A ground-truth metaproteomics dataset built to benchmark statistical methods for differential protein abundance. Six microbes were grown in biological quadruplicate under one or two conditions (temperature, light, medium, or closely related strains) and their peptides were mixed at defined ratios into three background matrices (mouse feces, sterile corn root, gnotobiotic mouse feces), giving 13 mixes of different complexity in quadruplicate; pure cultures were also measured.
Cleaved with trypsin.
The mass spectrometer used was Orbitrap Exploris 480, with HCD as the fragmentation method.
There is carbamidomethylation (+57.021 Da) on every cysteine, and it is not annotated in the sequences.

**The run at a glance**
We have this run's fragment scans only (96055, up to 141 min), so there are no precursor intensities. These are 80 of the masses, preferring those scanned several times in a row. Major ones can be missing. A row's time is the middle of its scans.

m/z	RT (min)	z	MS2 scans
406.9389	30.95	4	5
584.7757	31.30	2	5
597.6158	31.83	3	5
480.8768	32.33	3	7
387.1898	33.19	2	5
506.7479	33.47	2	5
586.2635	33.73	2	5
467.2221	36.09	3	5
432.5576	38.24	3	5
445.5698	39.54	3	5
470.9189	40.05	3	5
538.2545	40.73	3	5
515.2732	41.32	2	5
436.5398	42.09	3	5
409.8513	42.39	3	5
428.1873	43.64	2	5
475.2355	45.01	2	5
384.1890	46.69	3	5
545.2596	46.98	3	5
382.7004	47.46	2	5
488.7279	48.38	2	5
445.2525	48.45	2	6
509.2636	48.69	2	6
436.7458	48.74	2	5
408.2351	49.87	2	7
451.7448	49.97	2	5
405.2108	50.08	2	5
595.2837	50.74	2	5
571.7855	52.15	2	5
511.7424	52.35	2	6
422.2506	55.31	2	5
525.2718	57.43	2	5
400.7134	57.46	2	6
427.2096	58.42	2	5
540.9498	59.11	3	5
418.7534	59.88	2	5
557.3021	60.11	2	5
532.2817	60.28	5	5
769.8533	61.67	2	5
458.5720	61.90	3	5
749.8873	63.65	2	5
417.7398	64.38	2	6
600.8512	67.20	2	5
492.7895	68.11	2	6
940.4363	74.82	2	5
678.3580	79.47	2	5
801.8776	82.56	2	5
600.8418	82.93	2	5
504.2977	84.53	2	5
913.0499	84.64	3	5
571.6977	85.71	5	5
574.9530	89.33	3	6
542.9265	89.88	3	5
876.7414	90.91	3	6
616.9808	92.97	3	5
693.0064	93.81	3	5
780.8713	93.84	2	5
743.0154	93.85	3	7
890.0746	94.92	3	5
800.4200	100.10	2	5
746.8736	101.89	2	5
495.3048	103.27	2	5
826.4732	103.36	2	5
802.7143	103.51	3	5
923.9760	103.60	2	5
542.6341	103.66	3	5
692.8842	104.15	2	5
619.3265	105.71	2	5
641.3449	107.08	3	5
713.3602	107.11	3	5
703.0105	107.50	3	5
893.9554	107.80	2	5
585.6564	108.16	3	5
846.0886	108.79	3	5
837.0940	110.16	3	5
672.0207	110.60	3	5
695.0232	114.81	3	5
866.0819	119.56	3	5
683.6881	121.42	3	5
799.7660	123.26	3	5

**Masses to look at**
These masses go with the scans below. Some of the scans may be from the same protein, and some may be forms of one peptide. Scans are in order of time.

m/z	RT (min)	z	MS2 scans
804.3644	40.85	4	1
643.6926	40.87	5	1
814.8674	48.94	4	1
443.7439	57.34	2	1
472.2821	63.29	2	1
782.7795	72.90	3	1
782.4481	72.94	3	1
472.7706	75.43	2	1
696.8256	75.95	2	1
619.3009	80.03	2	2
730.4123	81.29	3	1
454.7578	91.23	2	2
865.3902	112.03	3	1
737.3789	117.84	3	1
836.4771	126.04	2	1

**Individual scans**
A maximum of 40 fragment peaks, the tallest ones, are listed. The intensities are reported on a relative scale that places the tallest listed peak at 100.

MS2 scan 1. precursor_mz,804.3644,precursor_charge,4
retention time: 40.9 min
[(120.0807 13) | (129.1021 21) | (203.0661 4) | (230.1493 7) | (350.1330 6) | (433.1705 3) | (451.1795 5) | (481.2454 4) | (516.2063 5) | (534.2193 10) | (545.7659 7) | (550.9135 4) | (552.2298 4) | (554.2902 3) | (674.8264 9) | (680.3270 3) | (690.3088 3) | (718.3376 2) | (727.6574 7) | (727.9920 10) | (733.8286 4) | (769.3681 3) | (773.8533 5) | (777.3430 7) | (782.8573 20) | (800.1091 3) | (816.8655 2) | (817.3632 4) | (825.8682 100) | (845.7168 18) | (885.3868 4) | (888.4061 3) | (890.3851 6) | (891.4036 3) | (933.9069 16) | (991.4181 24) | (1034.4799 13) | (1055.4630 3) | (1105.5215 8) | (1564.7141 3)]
Best match: SDFTTKPAADAKDSEPSSSSDEAGSSSRPSGR (prob. 0.99)
Protein: Hemolysin-like protein (RL0392, Q1MMB9, Rhizobium johnstonii)
Interpreted peaks: 120.0807 immonium F | 203.0661 b2 | 230.1493 internal-TK | 350.1330 b3 | 433.1705 b4-H2O | 451.1795 b4 | 481.2454 y10++ | 534.2193 b5-H2O | 545.7659 y11++ | 550.9135 y17+++ | 552.2298 b5 | 554.2902 internal-PAADAK | 674.8264 b13++ | 680.3270 b6 | 690.3088 y14++ | 718.3376 b14++ | 727.6574 y22+++ | 727.9920 y22+++ iso1 | 733.8286 y15++ | 773.8533 b15-H2O++ | 777.3430 y16++ | 782.8573 b15++ | 800.1091 prec-NH3++++ | 816.8655 y17-H2O++ | 817.3632 y17-NH3++ | 825.8682 y17++ | 845.7168 y26+++ | 888.4061 y27+++ | 890.3851 y18++ | 933.9069 y19++ | 991.4181 y20++ | 1034.4799 b10 | 1055.4630 y21++ | 1105.5215 b11 | 1564.7141 b15

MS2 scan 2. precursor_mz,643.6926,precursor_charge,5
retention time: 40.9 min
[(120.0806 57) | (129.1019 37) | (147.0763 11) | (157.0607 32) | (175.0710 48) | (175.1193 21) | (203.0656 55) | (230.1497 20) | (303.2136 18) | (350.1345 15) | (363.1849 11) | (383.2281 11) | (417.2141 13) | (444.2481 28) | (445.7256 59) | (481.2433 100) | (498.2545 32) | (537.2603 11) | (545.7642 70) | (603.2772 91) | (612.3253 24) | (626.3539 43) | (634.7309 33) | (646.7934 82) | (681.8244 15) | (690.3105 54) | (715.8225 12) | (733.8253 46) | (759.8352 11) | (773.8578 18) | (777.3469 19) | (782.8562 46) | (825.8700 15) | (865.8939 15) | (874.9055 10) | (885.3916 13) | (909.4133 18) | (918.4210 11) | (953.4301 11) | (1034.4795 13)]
The same neutral mass as scan 1, at another charge and at about the same time. Shared peaks include scan 1's b10, b15++, y10++, y11++, y14++, y15++, y16++ and y17++.
Best match: SDFTTKPAADAKDSEPSSSSDEAGSSSRPSGR (prob. 0.90)
Protein: Hemolysin-like protein (RL0392, Q1MMB9, Rhizobium johnstonii)
Interpreted peaks: 120.0806 immonium F | 175.0710 a2 | 175.1193 y1 | 203.0656 b2 | 230.1497 internal-TK | 350.1345 b3 | 417.2141 y8++ | 445.7256 y9++ | 481.2433 y10++ | 545.7642 y11++ | 603.2772 y12++ | 646.7934 y13++ | 690.3105 y14++ | 733.8253 y15++ | 773.8578 b15-H2O++ | 777.3469 y16++ | 782.8562 b15++ | 825.8700 y17++ | 865.8939 b17-H2O++ | 874.9055 b17++ | 909.4133 b18-H2O++ | 918.4210 b18++ | 953.4301 b19-NH3++ | 1034.4795 b10

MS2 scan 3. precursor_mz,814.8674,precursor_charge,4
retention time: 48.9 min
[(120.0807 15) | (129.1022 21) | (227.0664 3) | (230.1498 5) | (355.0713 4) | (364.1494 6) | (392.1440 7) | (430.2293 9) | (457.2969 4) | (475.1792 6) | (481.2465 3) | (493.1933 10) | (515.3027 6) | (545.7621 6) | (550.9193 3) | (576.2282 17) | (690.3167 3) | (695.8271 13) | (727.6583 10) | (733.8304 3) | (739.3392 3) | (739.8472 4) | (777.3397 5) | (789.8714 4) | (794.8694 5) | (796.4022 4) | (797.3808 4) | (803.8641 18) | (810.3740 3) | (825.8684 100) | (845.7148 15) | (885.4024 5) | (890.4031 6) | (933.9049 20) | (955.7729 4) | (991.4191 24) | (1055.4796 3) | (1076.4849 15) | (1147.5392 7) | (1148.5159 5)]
Compared with scan 1, this peptide measures about 42.01 Da heavier. Shared peaks include scan 1's y17++, y17+++, y18++, y19++, y20++, y21++, y22+++ and y26+++. Shifted by that mass, divided by the ion's charge: that scan's b3 to 392.1440, b4 to 493.1933, b10 to 1076.4849, b11 to 1147.5392, b13++ to 695.8271.
Best match: (+42.01)-SDFTTKPAADAKDSEPSSSSDEAGSSSRPSGR (prob. 0.90)
Protein: Hemolysin-like protein (RL0392, Q1MMB9, Rhizobium johnstonii)
Interpreted peaks: 120.0807 immonium F | 227.0664 b2-H2O | 230.1498 internal-TK | 364.1494 a3 | 392.1440 b3 | 475.1792 b4-H2O | 481.2465 y10++ | 493.1933 b4 | 545.7621 y11++ | 550.9193 y17+++ | 576.2282 b5-H2O | 690.3167 y14++ | 695.8271 b13++ | 727.6583 y22+++ | 733.8304 y15++ | 739.3392 b14++ | 739.8472 b14++ iso1 | 777.3397 y16++ | 794.8694 b15-H2O++ | 803.8641 b15++ | 810.3740 prec-H2O++++ | 825.8684 y17++ | 845.7148 y26+++ | 890.4031 y18++ | 933.9049 y19++ | 955.7729 y29+++ | 991.4191 y20++ | 1055.4796 y21++ | 1076.4849 b10 | 1147.5392 b11 | 1148.5159 y23++

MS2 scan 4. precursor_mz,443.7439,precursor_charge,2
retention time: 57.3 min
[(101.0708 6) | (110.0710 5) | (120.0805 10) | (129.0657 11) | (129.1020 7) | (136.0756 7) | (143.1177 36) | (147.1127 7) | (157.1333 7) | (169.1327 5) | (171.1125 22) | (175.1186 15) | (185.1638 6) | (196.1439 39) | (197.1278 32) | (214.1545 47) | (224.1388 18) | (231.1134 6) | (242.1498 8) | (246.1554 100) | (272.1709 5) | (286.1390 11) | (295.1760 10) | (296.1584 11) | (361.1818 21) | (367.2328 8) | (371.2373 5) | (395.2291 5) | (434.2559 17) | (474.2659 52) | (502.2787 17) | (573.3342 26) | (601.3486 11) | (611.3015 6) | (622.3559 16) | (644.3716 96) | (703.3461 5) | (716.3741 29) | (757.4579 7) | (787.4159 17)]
Best match: VADVMVPR (prob. 0.99)
Protein: Hemolysin-like protein (RL0392, Q1MMB9, Rhizobium johnstonii)
Interpreted peaks: 143.1177 a2 | 171.1125 b2 | 175.1186 y1 | 272.1709 y2 | 286.1390 b3 | 371.2373 y3 | 502.2787 y4 | 601.3486 y5 | 716.3741 y6 | 787.4159 y7

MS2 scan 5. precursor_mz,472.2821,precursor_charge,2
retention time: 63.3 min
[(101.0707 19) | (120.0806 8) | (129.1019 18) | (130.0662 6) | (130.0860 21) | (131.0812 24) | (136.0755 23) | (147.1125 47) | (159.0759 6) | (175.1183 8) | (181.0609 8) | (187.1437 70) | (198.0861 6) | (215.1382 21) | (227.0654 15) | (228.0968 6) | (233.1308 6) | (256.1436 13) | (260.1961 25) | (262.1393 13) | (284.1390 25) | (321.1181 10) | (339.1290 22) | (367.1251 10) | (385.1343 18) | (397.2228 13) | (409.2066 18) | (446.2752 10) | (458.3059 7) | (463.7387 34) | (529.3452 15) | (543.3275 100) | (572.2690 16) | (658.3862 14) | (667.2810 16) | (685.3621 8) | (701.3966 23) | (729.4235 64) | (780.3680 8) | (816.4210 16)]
Best match: TLAEAGIIR (prob. 0.99)
Protein: Hemolysin-like protein (RL0392, Q1MMB9, Rhizobium johnstonii)
Interpreted peaks: 175.1183 y1 | 187.1437 a2 | 215.1382 b2 | 458.3059 y4 | 529.3452 y5 | 658.3862 y6 | 729.4235 y7
Likely co-fragmented peptide: QDGTPWLK [z=2] - 147.1125 y1 | 260.1961 y2 | 446.2752 y3 | 543.3275 y4 | 701.3966 y6 | 816.4210 y7

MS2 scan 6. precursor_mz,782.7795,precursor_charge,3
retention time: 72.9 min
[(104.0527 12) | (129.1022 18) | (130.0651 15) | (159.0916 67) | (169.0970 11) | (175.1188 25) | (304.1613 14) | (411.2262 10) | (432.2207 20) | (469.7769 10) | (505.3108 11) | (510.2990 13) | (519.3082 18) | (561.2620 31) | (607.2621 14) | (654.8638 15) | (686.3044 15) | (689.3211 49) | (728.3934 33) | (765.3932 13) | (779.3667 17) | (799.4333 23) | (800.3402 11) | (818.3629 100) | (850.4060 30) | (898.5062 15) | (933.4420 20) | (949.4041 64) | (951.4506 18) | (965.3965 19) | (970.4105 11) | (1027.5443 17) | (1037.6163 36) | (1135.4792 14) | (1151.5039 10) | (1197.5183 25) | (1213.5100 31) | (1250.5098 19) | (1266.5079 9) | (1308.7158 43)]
Best match: RGPTKPTTVVPAIEVAPENIQK via the M+1 peak (prob. 0.90)
Protein: Hemolysin-like protein (RL0392, Q1MMB9, Rhizobium johnstonii)
Interpreted peaks: 129.1022 y1-H2O | 411.2262 internal-PAIE | 469.7769 b9++ | 510.2990 b10-H2O++ | 519.3082 b10++ | 654.8638 y12++ | 728.3934 y6 | 799.4333 y7 | 898.5062 y8 | 1027.5443 y9 | 1037.6163 b10 | 1308.7158 y12

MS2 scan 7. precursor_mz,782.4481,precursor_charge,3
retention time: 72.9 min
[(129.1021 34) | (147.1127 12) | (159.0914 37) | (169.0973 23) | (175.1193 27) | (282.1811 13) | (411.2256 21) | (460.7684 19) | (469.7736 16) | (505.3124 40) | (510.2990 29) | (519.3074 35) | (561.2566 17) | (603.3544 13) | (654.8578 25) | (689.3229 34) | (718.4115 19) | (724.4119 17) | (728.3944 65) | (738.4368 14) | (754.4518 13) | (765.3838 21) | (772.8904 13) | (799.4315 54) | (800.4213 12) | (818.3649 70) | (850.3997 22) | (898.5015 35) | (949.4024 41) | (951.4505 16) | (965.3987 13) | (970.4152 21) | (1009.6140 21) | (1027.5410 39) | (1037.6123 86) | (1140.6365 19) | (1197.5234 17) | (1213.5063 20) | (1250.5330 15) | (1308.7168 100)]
Best match: RGPTKPTTVVPAIEVAPENIQK (prob. 0.90)
Protein: Hemolysin-like protein (RL0392, Q1MMB9, Rhizobium johnstonii)
Interpreted peaks: 129.1021 y1-H2O | 147.1127 y1 | 169.0973 internal-PA | 282.1811 internal-PAI | 411.2256 internal-PAIE | 460.7684 b9-H2O++ | 469.7736 b9++ | 510.2990 b10-H2O++ | 519.3074 b10++ | 603.3544 b12++ | 654.8578 y12++ | 724.4119 b14++ | 728.3944 y6 | 799.4315 y7 | 898.5015 y8 | 1009.6140 a10 | 1027.5410 y9 | 1037.6123 b10 | 1140.6365 y10 | 1308.7168 y12
Likely co-fragmented peptide: IGEVHDGAATM(+15.99)DWMEQEQER [z=3] - 175.1193 y1 | 689.3229 y5 | 818.3649 y6 | 949.4024 y7 | 951.4505 b10

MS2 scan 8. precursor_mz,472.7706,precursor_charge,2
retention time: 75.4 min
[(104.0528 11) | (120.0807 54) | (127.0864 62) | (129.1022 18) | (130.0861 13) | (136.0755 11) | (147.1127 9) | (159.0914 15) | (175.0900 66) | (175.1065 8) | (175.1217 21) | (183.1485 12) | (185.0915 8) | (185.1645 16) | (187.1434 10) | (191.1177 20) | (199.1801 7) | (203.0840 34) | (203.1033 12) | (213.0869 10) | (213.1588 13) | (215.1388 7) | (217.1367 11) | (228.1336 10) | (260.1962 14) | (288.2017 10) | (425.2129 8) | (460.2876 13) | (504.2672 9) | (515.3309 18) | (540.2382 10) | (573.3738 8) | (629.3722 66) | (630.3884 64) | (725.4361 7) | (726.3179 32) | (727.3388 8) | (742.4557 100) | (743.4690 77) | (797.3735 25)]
Best match: AMLNNILR (prob. 0.99)
Protein: Hemolysin-like protein (RL0392, Q1MMB9, Rhizobium johnstonii)
Interpreted peaks: 104.0528 immonium M | 175.0900 a2 | 175.1217 y1 | 203.0840 b2 | 288.2017 y2 | 515.3309 y4 | 629.3722 y5 | 725.4361 y6-NH3 | 742.4557 y6

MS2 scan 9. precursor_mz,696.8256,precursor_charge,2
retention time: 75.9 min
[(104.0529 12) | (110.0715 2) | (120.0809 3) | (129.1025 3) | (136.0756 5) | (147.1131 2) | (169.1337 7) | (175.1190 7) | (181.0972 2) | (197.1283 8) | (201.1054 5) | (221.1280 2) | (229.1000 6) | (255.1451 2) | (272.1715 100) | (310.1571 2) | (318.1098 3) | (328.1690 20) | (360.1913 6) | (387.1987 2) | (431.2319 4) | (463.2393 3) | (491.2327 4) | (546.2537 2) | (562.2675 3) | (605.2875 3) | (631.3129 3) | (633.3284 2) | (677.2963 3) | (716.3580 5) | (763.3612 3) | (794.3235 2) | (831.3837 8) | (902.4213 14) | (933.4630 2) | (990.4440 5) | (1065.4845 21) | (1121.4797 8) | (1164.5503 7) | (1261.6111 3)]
Best match: MPVYADTLDDPR (prob. 0.99)
Protein: Hemolysin-like protein (RL0392, Q1MMB9, Rhizobium johnstonii)
Interpreted peaks: 104.0529 immonium M | 136.0756 immonium Y | 169.1337 internal-PV-CO | 175.1190 y1 | 197.1283 internal-PV | 201.1054 a2 | 229.1000 b2 | 255.1451 y2-NH3 | 272.1715 y2 | 310.1571 b3-H2O | 328.1690 b3 | 360.1913 internal-PVY | 387.1987 y3 | 431.2319 internal-PVYA | 463.2393 a4 | 491.2327 b4 | 546.2537 internal-PVYAD | 562.2675 b5 | 631.3129 y11++ | 677.2963 b6 | 716.3580 y6 | 831.3837 y7 | 902.4213 y8 | 1065.4845 y9 | 1121.4797 b10 | 1164.5503 y10 | 1261.6111 y11

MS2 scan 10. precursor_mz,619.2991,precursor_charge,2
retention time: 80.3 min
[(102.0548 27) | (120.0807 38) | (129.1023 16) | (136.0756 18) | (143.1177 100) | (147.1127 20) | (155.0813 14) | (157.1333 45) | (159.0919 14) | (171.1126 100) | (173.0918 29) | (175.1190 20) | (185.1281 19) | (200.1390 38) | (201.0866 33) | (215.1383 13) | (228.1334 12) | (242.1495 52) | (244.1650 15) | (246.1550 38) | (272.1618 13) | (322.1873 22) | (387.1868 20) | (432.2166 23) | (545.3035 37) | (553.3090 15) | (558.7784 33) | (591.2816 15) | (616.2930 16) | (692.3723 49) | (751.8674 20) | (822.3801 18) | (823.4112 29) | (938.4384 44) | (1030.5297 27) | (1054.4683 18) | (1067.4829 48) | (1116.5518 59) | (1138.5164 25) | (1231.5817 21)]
Best match: VAEDMFIADAR (prob. 0.99)
Protein: Hemolysin-like protein (RL0392, Q1MMB9, Rhizobium johnstonii)
Interpreted peaks: 102.0548 immonium E | 120.0807 immonium F | 143.1177 a2 | 157.1333 internal-IA-CO | 171.1126 b2 | 173.0918 internal-AE-CO | 175.1190 y1 | 185.1281 internal-IA | 201.0866 internal-AE | 246.1550 y2 | 272.1618 a3 | 432.2166 y4 | 545.3035 y5 | 692.3723 y6 | 823.4112 y7 | 938.4384 y8 | 1067.4829 y9 | 1138.5164 y10

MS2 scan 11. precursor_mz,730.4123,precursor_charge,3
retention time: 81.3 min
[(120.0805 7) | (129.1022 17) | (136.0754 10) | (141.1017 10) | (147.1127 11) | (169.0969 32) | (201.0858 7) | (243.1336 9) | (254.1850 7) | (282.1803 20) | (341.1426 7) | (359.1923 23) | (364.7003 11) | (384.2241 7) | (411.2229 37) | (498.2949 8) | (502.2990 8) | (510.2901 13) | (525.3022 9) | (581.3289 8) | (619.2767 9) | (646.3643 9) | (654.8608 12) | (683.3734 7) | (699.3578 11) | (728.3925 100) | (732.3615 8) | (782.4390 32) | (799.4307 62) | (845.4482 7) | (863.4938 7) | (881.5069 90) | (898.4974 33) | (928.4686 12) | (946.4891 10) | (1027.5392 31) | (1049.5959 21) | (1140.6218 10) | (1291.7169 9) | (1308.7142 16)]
Compared with scan 7, this peptide measures about 156.11 Da lighter. Shared peaks include scan 7's y1, y6, y7, y8, y9, y10, y12 and y12++. Moved by the same mass, divided by the ion's charge: scan 7's b10 to 881.5069 (b9 here), b12++ to 525.3022 (b11++ here), b14++ to 646.3643 (b13++ here).
Best match: GPTKPTTVVPAIEVAPENIQK (prob. 0.99)
Protein: Hemolysin-like protein (RL0392, Q1MMB9, Rhizobium johnstonii)
Interpreted peaks: 129.1022 y1-H2O | 141.1017 internal-PA-CO | 147.1127 y1 | 169.0969 internal-PA | 243.1336 internal-IE | 282.1803 internal-PAI | 341.1426 internal-PEN | 364.7003 y6++ | 384.2241 b4 | 411.2229 internal-PAIE | 498.2949 internal-PTTVV | 502.2990 y4 | 510.2901 internal-PAIEV | 525.3022 b11++ | 581.3289 internal-PAIEVA | 646.3643 b13++ | 654.8608 y12++ | 683.3734 b7 | 728.3925 y6 | 782.4390 b8 | 799.4307 y7 | 863.4938 b9-H2O | 881.5069 b9 | 898.4974 y8 | 1027.5392 y9 | 1049.5959 b11 | 1140.6218 y10 | 1291.7169 b13 | 1308.7142 y12
Likely co-fragmented peptide: AEEALTLLGNSGER [z=2] - 201.0858 b2 | 619.2767 y6 | 732.3615 y7 | 845.4482 y8 | 946.4891 y9

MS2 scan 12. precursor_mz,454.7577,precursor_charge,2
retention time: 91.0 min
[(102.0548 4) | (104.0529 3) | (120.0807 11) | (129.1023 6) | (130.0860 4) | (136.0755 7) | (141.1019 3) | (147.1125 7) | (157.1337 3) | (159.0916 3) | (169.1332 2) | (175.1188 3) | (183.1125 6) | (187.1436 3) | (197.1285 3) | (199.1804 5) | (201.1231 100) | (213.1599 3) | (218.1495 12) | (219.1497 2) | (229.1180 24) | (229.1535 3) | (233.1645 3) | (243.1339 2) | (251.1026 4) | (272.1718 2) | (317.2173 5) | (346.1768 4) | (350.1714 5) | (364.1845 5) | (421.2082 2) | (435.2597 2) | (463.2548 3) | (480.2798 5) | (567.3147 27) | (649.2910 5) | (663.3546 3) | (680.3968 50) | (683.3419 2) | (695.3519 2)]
Best match: DLLSYVAK (prob. 0.99)
Protein: Hemolysin-like protein (RL0392, Q1MMB9, Rhizobium johnstonii)
Interpreted peaks: 129.1023 y1-H2O | 130.0860 y1-NH3 | 136.0755 immonium Y | 147.1125 y1 | 201.1231 a2 | 218.1495 y2 | 229.1180 b2 | 251.1026 internal-SY | 317.2173 y3 | 346.1768 internal-LSY-H2O | 350.1714 internal-SYV | 364.1845 internal-LSY | 421.2082 internal-SYVA | 463.2548 y4-NH3 | 480.2798 y4 | 567.3147 y5 | 680.3968 y6

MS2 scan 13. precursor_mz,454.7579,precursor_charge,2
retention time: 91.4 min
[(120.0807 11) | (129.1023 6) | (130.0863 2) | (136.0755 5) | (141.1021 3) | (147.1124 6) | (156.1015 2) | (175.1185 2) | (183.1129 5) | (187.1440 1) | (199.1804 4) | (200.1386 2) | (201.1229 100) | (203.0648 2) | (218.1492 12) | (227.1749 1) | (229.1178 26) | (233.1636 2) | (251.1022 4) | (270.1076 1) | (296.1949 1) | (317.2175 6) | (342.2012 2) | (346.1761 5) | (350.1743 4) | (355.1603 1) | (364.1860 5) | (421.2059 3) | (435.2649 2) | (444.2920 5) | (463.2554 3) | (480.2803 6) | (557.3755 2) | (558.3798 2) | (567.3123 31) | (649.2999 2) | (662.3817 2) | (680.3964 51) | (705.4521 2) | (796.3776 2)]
Same precursor as scan 12 and at about the same time. Recurring here: that scan's b2, y1, y2, y3, y4, y5 and y6.
Best match: DLLSYVAK (prob. 0.99)
Protein: Hemolysin-like protein (RL0392, Q1MMB9, Rhizobium johnstonii)
Interpreted peaks: 129.1023 y1-H2O | 130.0863 y1-NH3 | 136.0755 immonium Y | 147.1124 y1 | 199.1804 internal-LL-CO | 200.1386 y2-H2O | 201.1229 a2 | 218.1492 y2 | 227.1749 internal-LL | 229.1178 b2 | 251.1022 internal-SY | 317.2175 y3 | 342.2012 b3 | 346.1761 internal-LSY-H2O | 364.1860 internal-LSY | 421.2059 internal-SYVA | 463.2554 y4-NH3 | 480.2803 y4 | 567.3123 y5 | 662.3817 y6-H2O | 680.3964 y6

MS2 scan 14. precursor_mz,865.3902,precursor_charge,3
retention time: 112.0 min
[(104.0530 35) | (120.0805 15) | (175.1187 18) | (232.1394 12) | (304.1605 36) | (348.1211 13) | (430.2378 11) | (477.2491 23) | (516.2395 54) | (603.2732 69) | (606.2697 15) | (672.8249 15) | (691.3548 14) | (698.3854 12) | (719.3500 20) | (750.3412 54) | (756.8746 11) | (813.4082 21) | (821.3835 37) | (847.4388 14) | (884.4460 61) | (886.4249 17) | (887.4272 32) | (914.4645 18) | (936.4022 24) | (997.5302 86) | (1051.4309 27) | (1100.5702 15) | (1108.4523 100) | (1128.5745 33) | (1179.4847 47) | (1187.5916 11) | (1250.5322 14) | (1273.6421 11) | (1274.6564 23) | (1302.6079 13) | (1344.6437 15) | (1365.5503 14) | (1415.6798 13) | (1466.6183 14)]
Best match: LREDLADALMTDAAGDDAFSPDER (prob. 0.99)
Protein: Hemolysin-like protein (RL0392, Q1MMB9, Rhizobium johnstonii)
Interpreted peaks: 104.0530 immonium M | 120.0805 immonium F | 175.1187 y1 | 304.1605 y2 | 348.1211 internal-MTD | 516.2395 y4 | 603.2732 y5 | 672.8249 b12++ | 698.3854 b6 | 750.3412 y6 | 813.4082 b7 | 821.3835 y7 | 884.4460 b8 | 936.4022 y8 | 997.5302 b9 | 1051.4309 y9 | 1100.5702 a10 | 1108.4523 y10 | 1128.5745 b10 | 1179.4847 y11 | 1250.5322 y12 | 1344.6437 b12 | 1365.5503 y13 | 1415.6798 b13

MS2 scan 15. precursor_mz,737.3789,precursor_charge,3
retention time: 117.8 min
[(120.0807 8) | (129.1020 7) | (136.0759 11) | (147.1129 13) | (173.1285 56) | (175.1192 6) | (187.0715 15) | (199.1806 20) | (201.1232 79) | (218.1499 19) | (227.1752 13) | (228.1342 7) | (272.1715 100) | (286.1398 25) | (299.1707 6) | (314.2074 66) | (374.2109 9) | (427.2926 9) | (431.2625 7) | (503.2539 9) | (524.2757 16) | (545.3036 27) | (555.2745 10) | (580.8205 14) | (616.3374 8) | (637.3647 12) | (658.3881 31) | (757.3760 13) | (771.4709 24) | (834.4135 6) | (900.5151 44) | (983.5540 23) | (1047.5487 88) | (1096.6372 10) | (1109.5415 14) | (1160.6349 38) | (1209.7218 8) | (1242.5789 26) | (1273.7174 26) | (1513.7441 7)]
Best match: GEVVQALPGFEFHILDADPR (prob. 0.90)
Protein: Hemolysin-like protein (RL0392, Q1MMB9, Rhizobium johnstonii)
Interpreted peaks: 120.0807 immonium F | 175.1192 y1 | 187.0715 b2 | 272.1715 y2 | 286.1398 b3 | 299.1707 internal-VQA | 757.3760 y13++ | 1513.7441 y13
Likely co-fragmented peptide: TVLIM(+15.99)ELINNVAK [z=2] - 147.1129 y1 | 201.1232 b2 | 218.1499 y2 | 314.2074 b3 | 427.2926 b4 | 431.2625 y4 | 545.3036 y5 | 658.3881 y6 | 771.4709 y7 | 900.5151 y8 | 1047.5487 y9 | 1160.6349 y10 | 1273.7174 y11

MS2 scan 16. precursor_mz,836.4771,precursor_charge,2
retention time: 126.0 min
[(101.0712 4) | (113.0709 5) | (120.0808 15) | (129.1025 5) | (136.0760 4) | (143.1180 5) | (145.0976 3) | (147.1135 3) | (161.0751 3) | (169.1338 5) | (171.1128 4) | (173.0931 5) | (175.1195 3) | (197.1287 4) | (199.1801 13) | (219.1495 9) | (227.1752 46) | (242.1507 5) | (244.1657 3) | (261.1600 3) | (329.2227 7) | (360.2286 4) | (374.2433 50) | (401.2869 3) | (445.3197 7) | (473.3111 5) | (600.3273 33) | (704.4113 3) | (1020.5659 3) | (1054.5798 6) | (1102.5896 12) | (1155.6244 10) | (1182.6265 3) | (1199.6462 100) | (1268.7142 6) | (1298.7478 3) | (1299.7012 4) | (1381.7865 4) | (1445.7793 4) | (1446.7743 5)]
Best match: ILFVPPSMLASDLLR (prob. 0.90)
Protein: Hemolysin-like protein (RL0392, Q1MMB9, Rhizobium johnstonii)
Interpreted peaks: 120.0808 immonium F | 169.1338 internal-VP-CO | 175.1195 y1 | 197.1287 internal-VP | 199.1801 a2 | 227.1752 b2 | 261.1600 internal-LF | 360.2286 internal-LFV | 374.2433 b3 | 401.2869 y3 | 445.3197 a4 | 473.3111 b4 | 600.3273 y11++ | 1102.5896 y10 | 1182.6265 y11-NH3 | 1199.6462 y11 | 1445.7793 y13 | 1446.7743 y13 iso1

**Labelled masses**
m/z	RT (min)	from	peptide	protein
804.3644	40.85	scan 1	SDFTTKPAADAKDSEPSSSSDEAGSSSRPSGR	Hemolysin-like protein (Q1MMB9)
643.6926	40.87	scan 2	SDFTTKPAADAKDSEPSSSSDEAGSSSRPSGR	Hemolysin-like protein (Q1MMB9)
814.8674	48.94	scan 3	(+42.01)-SDFTTKPAADAKDSEPSSSSDEAGSSSRPSGR	Hemolysin-like protein (Q1MMB9)
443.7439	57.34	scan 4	VADVMVPR	Hemolysin-like protein (Q1MMB9)
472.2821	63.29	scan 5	TLAEAGIIR	Hemolysin-like protein (Q1MMB9)
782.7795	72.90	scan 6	RGPTKPTTVVPAIEVAPENIQK via the M+1 peak	Hemolysin-like protein (Q1MMB9)
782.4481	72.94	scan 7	RGPTKPTTVVPAIEVAPENIQK	Hemolysin-like protein (Q1MMB9)
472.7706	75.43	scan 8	AMLNNILR	Hemolysin-like protein (Q1MMB9)
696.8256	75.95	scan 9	MPVYADTLDDPR	Hemolysin-like protein (Q1MMB9)
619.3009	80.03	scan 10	VAEDMFIADAR	Hemolysin-like protein (Q1MMB9)
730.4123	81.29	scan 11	GPTKPTTVVPAIEVAPENIQK	Hemolysin-like protein (Q1MMB9)
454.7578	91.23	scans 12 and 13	DLLSYVAK	Hemolysin-like protein (Q1MMB9)
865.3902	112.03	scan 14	LREDLADALMTDAAGDDAFSPDER	Hemolysin-like protein (Q1MMB9)
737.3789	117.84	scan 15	GEVVQALPGFEFHILDADPR	Hemolysin-like protein (Q1MMB9)
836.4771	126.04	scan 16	ILFVPPSMLASDLLR	Hemolysin-like protein (Q1MMB9)

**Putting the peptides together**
- Scans 1, 2, 3, 4, 5, 6, 7, 8, 9, 10, 11, 12, 13, 14, 15 and 16: 12 peptides of Hemolysin-like protein (RL0392, Q1MMB9, Rhizobium johnstonii). These scans cover residues 2-33, 53-84, 90-97, 124-135, 142-149, 156-177, 196-204, 206-220, 270-280 and 321-340 of its 381 residues.